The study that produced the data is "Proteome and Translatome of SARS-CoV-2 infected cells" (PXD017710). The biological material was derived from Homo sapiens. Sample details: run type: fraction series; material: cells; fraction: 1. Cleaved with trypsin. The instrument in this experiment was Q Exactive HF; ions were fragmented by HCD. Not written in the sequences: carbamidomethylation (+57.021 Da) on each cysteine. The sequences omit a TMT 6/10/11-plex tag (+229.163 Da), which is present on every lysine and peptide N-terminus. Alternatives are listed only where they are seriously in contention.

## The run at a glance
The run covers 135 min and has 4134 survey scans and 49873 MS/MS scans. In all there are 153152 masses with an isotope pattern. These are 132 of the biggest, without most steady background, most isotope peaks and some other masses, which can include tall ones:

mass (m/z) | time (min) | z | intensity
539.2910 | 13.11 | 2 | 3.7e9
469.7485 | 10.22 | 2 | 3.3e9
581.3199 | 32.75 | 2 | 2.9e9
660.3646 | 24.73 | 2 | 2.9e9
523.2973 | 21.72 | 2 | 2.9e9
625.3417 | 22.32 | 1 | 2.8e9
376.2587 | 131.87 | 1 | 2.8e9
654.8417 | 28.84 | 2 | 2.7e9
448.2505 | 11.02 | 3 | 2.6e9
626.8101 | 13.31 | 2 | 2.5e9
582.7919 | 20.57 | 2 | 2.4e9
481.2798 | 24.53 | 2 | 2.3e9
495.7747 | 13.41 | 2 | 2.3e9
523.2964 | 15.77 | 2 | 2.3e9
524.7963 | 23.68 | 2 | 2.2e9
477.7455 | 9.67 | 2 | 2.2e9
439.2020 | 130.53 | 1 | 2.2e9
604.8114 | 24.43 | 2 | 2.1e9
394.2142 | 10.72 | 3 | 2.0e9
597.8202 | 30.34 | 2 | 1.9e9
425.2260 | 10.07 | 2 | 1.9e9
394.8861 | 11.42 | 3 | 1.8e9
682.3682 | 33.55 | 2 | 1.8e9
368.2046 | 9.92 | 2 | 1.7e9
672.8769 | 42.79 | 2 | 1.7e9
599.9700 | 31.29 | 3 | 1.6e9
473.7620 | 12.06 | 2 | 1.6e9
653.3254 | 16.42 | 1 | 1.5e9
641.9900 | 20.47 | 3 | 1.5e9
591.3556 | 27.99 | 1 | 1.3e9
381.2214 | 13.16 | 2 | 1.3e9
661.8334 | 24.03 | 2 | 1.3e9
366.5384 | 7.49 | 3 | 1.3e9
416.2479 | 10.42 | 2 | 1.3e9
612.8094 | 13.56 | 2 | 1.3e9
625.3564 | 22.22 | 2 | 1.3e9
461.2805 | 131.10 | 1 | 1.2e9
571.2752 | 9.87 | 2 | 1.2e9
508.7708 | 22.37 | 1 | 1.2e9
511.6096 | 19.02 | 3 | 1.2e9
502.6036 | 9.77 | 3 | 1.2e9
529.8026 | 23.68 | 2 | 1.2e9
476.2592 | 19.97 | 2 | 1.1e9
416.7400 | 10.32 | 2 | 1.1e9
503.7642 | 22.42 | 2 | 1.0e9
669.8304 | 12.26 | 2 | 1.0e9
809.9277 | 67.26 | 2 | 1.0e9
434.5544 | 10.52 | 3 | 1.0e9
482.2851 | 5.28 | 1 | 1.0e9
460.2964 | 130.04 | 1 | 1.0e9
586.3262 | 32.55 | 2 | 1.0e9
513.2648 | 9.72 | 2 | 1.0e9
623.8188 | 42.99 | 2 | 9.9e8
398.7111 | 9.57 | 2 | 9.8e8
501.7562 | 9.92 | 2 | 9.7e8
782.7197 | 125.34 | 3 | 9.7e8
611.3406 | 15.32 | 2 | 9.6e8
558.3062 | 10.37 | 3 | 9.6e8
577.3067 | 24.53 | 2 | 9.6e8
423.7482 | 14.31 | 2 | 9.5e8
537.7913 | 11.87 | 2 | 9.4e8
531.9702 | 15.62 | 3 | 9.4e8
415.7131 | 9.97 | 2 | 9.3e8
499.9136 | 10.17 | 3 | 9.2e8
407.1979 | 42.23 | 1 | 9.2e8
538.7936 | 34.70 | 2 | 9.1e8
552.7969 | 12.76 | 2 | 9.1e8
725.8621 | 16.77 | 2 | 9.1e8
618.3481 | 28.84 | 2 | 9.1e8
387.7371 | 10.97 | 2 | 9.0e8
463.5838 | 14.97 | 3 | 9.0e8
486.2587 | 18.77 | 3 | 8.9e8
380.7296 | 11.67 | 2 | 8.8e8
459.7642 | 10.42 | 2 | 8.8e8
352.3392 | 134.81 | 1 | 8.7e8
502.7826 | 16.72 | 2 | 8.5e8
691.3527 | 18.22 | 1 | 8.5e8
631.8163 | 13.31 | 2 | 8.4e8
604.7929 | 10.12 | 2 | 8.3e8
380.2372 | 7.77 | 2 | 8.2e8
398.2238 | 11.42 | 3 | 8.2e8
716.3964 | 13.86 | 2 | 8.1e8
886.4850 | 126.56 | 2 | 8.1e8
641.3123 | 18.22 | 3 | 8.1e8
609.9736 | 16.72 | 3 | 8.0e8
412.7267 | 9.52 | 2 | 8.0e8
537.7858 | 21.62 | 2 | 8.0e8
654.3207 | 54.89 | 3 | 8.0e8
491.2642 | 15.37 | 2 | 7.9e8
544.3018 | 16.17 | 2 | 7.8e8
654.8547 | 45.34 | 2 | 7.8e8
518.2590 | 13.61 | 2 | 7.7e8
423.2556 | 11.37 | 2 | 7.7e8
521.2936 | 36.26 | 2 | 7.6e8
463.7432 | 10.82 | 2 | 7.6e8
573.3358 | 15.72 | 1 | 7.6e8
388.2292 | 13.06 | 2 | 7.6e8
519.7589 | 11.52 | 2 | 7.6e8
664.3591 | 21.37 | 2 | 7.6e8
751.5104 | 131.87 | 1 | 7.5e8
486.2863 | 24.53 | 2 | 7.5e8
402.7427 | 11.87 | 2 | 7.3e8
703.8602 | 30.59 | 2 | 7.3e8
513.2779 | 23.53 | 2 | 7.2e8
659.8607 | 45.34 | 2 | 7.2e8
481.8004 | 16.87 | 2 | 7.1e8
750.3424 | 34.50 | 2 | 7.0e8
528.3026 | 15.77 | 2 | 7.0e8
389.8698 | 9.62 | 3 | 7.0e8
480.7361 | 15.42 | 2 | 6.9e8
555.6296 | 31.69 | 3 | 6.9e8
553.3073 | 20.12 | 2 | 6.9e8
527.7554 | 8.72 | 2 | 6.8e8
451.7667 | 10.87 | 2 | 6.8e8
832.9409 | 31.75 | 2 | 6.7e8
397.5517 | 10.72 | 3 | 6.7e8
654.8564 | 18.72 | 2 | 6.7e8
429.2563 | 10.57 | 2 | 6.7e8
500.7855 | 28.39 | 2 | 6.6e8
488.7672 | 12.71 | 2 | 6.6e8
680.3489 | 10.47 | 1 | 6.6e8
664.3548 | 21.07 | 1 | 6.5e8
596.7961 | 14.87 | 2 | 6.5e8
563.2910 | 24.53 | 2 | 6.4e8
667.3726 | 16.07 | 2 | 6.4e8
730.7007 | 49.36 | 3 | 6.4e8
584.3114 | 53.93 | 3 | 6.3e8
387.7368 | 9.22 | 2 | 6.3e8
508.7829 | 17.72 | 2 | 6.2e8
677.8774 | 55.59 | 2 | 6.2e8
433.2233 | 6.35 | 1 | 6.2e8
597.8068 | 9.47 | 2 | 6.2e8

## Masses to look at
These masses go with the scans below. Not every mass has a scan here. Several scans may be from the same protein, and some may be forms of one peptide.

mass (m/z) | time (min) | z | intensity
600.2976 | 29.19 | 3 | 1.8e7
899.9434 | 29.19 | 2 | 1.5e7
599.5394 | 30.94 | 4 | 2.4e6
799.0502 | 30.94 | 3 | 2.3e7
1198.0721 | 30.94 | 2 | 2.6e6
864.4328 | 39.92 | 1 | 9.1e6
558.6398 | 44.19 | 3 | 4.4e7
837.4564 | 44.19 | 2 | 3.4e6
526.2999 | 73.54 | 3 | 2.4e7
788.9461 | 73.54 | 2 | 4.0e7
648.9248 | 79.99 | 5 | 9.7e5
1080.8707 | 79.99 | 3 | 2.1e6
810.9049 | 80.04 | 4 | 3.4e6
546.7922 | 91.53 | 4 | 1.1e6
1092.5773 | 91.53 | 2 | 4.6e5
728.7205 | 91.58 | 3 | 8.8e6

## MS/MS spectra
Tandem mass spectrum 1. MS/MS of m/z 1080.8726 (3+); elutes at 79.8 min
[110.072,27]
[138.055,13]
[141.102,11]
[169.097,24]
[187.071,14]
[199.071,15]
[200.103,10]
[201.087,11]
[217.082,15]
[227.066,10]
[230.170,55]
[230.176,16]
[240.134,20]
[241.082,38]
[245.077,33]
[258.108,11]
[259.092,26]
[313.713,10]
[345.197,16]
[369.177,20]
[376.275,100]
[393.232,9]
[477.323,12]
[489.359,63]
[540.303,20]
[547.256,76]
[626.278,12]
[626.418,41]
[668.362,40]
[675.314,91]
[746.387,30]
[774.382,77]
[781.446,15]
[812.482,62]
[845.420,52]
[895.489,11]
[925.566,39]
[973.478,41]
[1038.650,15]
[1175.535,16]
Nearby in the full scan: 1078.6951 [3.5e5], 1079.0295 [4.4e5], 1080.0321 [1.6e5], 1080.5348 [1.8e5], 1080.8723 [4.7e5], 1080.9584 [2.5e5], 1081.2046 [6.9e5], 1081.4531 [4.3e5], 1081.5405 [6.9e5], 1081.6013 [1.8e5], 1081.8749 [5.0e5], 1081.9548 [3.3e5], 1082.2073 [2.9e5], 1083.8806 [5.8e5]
Best candidate: DSDQVAQSDGEESPAAEEQLLGEHIK (0.99)
Ions assigned: 110.07: immonium H; 141.10: int. PA-28; 169.10: int. PA; 187.07: int. GE; 199.07: int. ES-18; 200.10: int. AQ; 201.09: int. AE; 217.08: int. ES; 230.17: cleaved tag; 240.13: int. PAA; 241.08: int. EE-18; 258.11: int. EQ; 259.09: int. EE; 313.71: y3^2; 345.20: b1; 369.18: int. PAAE; 376.28: y1; 489.36: y2; 547.26: b3; 626.28: int. PAAEEQ; 626.42: y3; 675.31: b4; 746.39: a5; 774.38: b5; 812.48: y5; 845.42: b6; 925.57: y6; 973.48: b7; 1038.65: y7; 1175.54: b9

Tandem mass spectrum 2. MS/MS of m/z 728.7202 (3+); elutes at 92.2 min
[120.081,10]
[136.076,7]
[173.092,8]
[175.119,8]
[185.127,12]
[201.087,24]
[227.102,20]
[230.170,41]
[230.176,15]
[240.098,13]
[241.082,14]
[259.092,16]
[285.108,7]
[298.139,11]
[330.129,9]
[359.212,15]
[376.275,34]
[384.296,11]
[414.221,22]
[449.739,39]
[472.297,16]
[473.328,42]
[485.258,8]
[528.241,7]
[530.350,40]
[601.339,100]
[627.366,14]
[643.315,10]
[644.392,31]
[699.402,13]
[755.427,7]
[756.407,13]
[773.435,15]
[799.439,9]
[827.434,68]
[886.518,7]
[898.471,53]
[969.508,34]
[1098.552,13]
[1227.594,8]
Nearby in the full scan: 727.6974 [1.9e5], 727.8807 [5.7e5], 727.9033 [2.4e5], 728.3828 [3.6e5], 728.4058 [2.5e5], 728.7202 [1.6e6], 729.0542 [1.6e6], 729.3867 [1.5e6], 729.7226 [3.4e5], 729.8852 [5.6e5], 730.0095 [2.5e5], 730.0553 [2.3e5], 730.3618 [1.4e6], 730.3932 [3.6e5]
Best candidate: ELEPEAAEEALENGPK (0.99)
Ions assigned: 173.09: int. EA-28; 185.13: int. AL; 201.09: int. EA; 227.10: int. EP; 230.17: cleaved tag; 241.08: int. EE-18; 259.09: int. EE; 298.14: int. PEA; 330.13: int. AEE; 359.21: b1; 376.28: y1; 472.30: b2; 473.33: y2; 530.35: y3; 601.34: b3; 627.37: y4-17; 644.39: y4; 755.43: y5-18; 756.41: y5-17; 773.44: y5; 799.44: a5; 827.43: b5; 886.52: y6; 898.47: b6; 969.51: b7; 1098.55: b8; 1227.59: b9

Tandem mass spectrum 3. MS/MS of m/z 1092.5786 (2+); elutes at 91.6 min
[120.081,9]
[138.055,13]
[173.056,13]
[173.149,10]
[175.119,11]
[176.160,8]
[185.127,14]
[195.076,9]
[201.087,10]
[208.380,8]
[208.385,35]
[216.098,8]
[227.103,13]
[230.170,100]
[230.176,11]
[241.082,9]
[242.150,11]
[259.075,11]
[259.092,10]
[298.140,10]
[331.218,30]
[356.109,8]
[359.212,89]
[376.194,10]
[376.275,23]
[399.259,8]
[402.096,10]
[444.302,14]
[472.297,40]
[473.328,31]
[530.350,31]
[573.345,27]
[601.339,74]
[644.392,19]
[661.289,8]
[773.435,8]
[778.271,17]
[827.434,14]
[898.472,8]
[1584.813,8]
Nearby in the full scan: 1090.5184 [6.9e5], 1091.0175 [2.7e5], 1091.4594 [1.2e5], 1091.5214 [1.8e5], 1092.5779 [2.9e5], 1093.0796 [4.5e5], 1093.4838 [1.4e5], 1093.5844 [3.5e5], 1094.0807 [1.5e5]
Same neutral mass as scan 2, at another charge. The peaks in common include that scan's b3, b5, b6, y1, y2, y3, y4 and y5.
Best candidate: ELEPEAAEEALENGPK (0.99)
Ions assigned: 185.13: int. AL; 201.09: int. EA; 227.10: int. EP; 230.17: cleaved tag; 241.08: int. EE-18; 259.09: int. EE; 298.14: int. PEA; 331.22: a1; 359.21: b1; 376.28: y1; 444.30: a2; 472.30: b2; 473.33: y2; 530.35: y3; 573.35: a3; 601.34: b3; 644.39: y4; 773.44: y5; 827.43: b5; 898.47: b6

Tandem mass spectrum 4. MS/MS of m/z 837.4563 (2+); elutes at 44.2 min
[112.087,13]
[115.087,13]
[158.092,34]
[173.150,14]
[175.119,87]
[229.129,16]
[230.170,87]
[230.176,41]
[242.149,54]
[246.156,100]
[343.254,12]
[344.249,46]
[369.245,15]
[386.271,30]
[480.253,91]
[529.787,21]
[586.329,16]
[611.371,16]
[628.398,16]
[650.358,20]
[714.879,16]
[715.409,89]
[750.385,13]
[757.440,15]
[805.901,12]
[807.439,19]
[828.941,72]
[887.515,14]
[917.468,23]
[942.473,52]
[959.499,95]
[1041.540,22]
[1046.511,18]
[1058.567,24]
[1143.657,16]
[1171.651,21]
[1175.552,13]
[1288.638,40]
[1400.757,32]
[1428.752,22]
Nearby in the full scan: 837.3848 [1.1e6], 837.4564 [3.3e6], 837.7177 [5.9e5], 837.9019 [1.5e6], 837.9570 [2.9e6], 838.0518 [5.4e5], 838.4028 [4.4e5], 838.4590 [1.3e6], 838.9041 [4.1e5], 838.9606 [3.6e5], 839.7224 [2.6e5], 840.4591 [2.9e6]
Best candidate: RLEESDVLQEAR (0.99)
Ions assigned: 112.09: immonium R-17; 158.09: y1-17; 175.12: y1; 229.13: y2-17; 230.17: cleaved tag; 242.15: int. LQ; 246.16: y2; 386.27: b1; 480.25: b6^2; 529.79: b7^2; 586.33: b8^2; 611.37: b3-17; 628.40: b3; 650.36: b9^2; 714.88: b10^2; 715.41: y6; 757.44: b4; 828.94: p-17^2; 917.47: y8; 942.47: b6-17; 959.50: b6; 1041.54: b7-17; 1046.51: y9; 1058.57: b7; 1143.66: a8; 1171.65: b8; 1175.55: y10; 1288.64: y11; 1400.76: a10; 1428.75: b10

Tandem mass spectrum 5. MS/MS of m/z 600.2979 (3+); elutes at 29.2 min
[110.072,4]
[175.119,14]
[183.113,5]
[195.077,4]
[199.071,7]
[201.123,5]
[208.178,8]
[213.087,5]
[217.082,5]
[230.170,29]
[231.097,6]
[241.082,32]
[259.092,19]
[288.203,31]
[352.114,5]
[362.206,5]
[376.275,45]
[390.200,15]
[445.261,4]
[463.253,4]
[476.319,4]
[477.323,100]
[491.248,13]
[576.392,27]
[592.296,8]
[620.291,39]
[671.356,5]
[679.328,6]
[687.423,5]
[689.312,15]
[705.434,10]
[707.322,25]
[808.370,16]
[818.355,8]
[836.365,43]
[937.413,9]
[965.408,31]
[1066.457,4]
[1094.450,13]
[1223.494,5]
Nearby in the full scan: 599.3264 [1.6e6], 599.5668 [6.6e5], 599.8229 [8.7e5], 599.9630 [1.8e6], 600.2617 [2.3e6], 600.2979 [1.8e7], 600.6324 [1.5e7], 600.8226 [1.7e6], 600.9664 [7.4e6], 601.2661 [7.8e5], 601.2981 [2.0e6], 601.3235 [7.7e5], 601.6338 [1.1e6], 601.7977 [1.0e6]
Best candidate: CTESEEEEVTK (0.99)
Ions assigned: 183.11: int. VT-18; 199.07: int. ES-18; 201.12: int. VT; 213.09: int. TE-18; 217.08: int. ES; 230.17: cleaved tag; 231.10: int. TE; 241.08: int. EE-18; 259.09: int. EE; 362.21: a1; 376.28: y1; 390.20: b1; 463.25: a2; 477.32: y2; 491.25: b2; 576.39: y3; 592.30: a3; 620.29: b3; 679.33: a4; 687.42: y4-18; 689.31: b4-18; 705.43: y4; 707.32: b4; 808.37: a5; 818.36: b5-18; 836.37: b5; 937.41: a6; 965.41: b6; 1066.46: a7; 1094.45: b7; 1223.49: b8

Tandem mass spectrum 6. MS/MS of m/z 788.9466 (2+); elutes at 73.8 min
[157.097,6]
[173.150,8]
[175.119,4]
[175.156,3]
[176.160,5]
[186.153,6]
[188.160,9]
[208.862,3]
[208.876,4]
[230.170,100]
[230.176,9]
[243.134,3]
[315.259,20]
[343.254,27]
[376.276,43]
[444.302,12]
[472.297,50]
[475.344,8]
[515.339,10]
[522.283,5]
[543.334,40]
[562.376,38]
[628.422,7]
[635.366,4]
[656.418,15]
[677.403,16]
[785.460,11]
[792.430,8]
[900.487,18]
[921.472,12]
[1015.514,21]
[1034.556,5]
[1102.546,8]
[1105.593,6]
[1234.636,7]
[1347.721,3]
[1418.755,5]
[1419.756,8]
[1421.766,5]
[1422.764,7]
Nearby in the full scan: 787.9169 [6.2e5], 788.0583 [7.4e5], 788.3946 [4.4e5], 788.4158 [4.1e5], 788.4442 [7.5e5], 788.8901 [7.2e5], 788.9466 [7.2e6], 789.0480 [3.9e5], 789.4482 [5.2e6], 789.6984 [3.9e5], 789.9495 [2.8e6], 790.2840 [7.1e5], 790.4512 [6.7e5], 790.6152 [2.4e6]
Best candidate: LEAIEDDSVK (0.99)
Ions assigned: 230.17: cleaved tag; 243.13: int. IE; 315.26: a1; 343.25: b1; 376.28: y1; 444.30: a2; 472.30: b2; 475.34: y2; 515.34: a3; 543.33: b3; 562.38: y3; 628.42: a4; 656.42: b4; 677.40: y4; 785.46: b5; 792.43: y5; 900.49: b6; 921.47: y6; 1015.51: b7; 1034.56: y7; 1102.55: b8; 1105.59: y8; 1234.64: y9

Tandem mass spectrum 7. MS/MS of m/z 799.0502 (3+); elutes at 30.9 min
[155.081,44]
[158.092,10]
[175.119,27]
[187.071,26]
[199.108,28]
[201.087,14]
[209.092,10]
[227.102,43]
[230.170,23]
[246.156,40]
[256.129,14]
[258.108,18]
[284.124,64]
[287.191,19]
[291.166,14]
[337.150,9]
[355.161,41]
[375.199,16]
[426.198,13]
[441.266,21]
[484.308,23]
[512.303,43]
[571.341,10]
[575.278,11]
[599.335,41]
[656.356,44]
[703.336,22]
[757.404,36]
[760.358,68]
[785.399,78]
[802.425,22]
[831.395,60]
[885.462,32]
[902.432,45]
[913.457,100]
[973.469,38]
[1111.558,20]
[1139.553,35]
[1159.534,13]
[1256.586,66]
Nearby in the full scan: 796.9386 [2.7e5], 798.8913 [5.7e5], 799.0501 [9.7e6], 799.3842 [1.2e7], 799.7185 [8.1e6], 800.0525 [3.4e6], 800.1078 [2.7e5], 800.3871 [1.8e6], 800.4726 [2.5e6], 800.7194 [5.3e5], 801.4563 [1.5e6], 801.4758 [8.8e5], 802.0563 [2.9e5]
Best candidate: GPGASGEQPEPGEAAAGGAAEEAR (0.99)
Ions assigned: 155.08: int. PG; 158.09: y1-17; 175.12: y1; 187.07: int. GE; 199.11: int. PE-28; 201.09: int. EA; 209.09: int. PE-18; 227.10: int. PE; 230.17: cleaved tag; 246.16: y2; 258.11: int. EQ; 284.12: int. EPG; 287.19: b1; 337.15: int. EQP-18; 355.16: int. EQP; 375.20: y3; 426.20: int. PGEAA; 441.27: b3; 484.31: a4; 512.30: b4; 571.34: a5; 575.28: y5; 599.34: b5; 656.36: b6; 703.34: y7; 757.40: a7; 760.36: y8; 785.40: b7; 831.40: y9; 885.46: a8; 902.43: y10; 913.46: b8; 973.47: y11; 1111.56: a10; 1139.55: b10; 1159.53: y13; 1256.59: y14

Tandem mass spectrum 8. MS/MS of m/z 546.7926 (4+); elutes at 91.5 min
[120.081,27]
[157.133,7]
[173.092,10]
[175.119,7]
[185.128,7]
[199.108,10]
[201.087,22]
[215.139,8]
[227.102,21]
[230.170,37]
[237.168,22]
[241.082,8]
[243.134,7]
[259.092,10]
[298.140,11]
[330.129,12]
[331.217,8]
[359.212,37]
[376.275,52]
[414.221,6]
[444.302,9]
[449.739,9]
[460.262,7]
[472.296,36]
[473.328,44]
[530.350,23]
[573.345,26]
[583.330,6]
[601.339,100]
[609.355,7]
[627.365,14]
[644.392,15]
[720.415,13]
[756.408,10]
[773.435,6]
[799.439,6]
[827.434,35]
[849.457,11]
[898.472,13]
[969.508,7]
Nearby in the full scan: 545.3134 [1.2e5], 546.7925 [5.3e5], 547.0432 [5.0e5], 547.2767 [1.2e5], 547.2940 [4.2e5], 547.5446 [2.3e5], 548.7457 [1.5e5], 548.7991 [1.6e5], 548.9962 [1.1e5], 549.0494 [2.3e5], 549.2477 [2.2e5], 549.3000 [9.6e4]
Same neutral mass as scan 3, in a different charge state and at about the same time. Shared peaks include that scan's b3, b5, b6, y1, y2, y3, y4 and y5.
Best candidate: ELEPEAAEEALENGPK (0.99)
Ions assigned: 157.13: int. AL-28; 173.09: int. EA-28; 185.13: int. AL; 199.11: int. EP-28; 201.09: int. EA; 215.14: int. LE-28; 227.10: int. EP; 230.17: cleaved tag; 237.17: y2^2; 241.08: int. EE-18; 243.13: int. LE; 259.09: int. EE; 298.14: int. PEA; 330.13: int. AEE; 331.22: a1; 359.21: b1; 376.28: y1; 444.30: a2; 472.30: b2; 473.33: y2; 530.35: y3; 573.35: a3; 583.33: b3-18; 601.34: b3; 627.37: y4-17; 644.39: y4; 756.41: y5-17; 773.44: y5; 799.44: a5; 827.43: b5; 898.47: b6; 969.51: b7

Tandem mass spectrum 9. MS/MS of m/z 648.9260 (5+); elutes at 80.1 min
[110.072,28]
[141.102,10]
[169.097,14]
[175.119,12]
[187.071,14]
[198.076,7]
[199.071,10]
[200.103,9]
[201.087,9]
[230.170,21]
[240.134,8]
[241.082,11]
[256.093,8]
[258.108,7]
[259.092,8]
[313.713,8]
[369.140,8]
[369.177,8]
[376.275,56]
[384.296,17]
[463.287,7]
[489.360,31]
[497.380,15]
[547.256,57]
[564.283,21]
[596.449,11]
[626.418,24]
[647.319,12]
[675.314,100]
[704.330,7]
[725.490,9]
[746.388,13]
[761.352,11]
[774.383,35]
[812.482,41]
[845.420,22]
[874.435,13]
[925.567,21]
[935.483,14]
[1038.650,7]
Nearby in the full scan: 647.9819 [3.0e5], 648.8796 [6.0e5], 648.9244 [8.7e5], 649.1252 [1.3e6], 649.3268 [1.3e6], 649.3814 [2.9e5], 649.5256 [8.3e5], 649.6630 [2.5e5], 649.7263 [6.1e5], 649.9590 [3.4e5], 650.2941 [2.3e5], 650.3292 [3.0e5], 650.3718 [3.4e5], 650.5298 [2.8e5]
The same neutral mass as scan 1, at another charge and at about the same time. Recurring here: scan 1's b6, y1, y2, y3, y3^2, y5, y6 and y7.
Best candidate: DSDQVAQSDGEESPAAEEQLLGEHIK (0.90)
Ions assigned: 110.07: immonium H; 141.10: int. PA-28; 169.10: int. PA; 187.07: int. GE; 200.10: int. AQ; 201.09: int. AE; 230.17: cleaved tag; 240.13: int. PAA; 241.08: int. EE-18; 258.11: int. EQ; 259.09: int. EE; 313.71: y3^2; 369.18: int. PAAE; 376.28: y1; 463.29: y6^2; 489.36: y2; 547.26: b3; 626.42: y3; 647.32: a4; 675.31: b4; 746.39: a5; 774.38: b5; 812.48: y5; 845.42: b6; 925.57: y6; 1038.65: y7
Further peaks fit a co-eluting peptide: EETDGLHEELEFIR (3+, m/z 649.33): 175.12: y1; 704.33: b4; 761.35: b5; 874.44: b6; 935.48: y7

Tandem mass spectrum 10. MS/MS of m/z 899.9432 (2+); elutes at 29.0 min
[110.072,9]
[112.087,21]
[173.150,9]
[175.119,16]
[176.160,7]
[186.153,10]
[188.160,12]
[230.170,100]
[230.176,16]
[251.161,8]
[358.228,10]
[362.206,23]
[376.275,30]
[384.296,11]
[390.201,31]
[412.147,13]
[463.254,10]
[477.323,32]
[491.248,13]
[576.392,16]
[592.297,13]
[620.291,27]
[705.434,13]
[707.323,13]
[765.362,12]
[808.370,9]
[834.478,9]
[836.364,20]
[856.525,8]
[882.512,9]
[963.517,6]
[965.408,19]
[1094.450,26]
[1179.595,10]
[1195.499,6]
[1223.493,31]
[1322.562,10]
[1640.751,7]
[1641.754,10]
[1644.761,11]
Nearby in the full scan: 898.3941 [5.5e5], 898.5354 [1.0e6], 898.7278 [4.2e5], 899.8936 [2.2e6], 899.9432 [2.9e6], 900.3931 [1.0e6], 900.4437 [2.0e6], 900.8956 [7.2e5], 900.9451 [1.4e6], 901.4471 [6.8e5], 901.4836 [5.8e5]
The same neutral mass as scan 5, in a different charge state and at about the same time. Shared peaks include that scan's b5, b6, b7, b8, y1, y2, y3 and y4.
Best candidate: CTESEEEEVTK (0.99)
Ions assigned: 230.17: cleaved tag; 362.21: a1; 376.28: y1; 390.20: b1; 463.25: a2; 477.32: y2; 491.25: b2; 576.39: y3; 592.30: a3; 620.29: b3; 705.43: y4; 707.32: b4; 808.37: a5; 834.48: y5; 836.36: b5; 963.52: y6; 965.41: b6; 1094.45: b7; 1179.60: y8; 1195.50: a8; 1223.49: b8; 1322.56: b9

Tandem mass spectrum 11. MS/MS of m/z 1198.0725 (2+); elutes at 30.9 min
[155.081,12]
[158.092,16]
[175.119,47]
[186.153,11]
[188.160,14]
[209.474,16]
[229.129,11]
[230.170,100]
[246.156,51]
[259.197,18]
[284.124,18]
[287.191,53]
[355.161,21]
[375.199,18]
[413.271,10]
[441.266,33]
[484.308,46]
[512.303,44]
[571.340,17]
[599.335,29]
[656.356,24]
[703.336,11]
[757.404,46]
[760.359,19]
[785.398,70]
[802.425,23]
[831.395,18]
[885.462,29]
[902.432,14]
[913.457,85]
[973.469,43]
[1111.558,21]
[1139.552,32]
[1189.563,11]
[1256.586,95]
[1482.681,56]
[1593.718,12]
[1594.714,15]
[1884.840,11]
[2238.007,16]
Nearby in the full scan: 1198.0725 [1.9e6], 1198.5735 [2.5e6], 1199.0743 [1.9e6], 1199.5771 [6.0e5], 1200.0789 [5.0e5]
The same neutral mass as scan 7, in a different charge state and at about the same time. The peaks in common include scan 7's y2, y3, y7, y8, y9, y10, y11 and y14.
Best candidate: GPGASGEQPEPGEAAAGGAAEEAR (0.99)
Ions assigned: 155.08: int. PG; 158.09: y1-17; 175.12: y1; 229.13: y2-17; 230.17: cleaved tag; 246.16: y2; 259.20: a1; 284.12: int. EPG; 287.19: b1; 355.16: int. EQP; 375.20: y3; 413.27: a3; 441.27: b3; 484.31: a4; 512.30: b4; 571.34: a5; 599.34: b5; 656.36: b6; 703.34: y7; 757.40: a7; 760.36: y8; 785.40: b7; 831.40: y9; 885.46: a8; 902.43: y10; 913.46: b8; 973.47: y11; 1111.56: a10; 1139.55: b10; 1189.56: p-17^2; 1256.59: y14; 1482.68: y16; 1593.72: y17-17; 1594.71: y17-17 M+1

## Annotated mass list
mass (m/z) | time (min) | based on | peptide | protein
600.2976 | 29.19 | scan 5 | CTESEEEEVTK | USP14
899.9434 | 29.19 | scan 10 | CTESEEEEVTK | USP14
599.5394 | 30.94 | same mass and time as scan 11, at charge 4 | GPGASGEQPEPGEAAAGGAAEEAR | ACBD3
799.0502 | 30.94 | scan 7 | GPGASGEQPEPGEAAAGGAAEEAR | ACBD3
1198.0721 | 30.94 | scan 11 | GPGASGEQPEPGEAAAGGAAEEAR | ACBD3
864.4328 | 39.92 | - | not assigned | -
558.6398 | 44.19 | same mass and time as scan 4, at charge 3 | RLEESDVLQEAR | TIMM44
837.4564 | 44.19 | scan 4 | RLEESDVLQEAR | TIMM44
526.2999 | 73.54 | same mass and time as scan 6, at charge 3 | LEAIEDDSVK | USP14
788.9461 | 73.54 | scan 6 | LEAIEDDSVK | USP14
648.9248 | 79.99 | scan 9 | DSDQVAQSDGEESPAAEEQLLGEHIK | SEC31A
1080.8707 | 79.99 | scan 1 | DSDQVAQSDGEESPAAEEQLLGEHIK | SEC31A
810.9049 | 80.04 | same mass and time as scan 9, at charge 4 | DSDQVAQSDGEESPAAEEQLLGEHIK | SEC31A
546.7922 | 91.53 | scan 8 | ELEPEAAEEALENGPK | ACBD3
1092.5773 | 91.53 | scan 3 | ELEPEAAEEALENGPK | ACBD3
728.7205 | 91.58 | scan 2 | ELEPEAAEEALENGPK | ACBD3

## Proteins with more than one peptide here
- Scans 2, 3, 7, 8 and 11: 2 peptides of Golgi resident protein GCP60 (ACBD3, Q9H3P7). These scans cover residues 50-73 and 348-363 of its 528 residues.
- Scans 5, 6 and 10: 2 peptides of Ubiquitin carboxyl-terminal hydrolase 14 (USP14, P54578). These scans cover residues 215-224 and 257-267 of its 494 residues.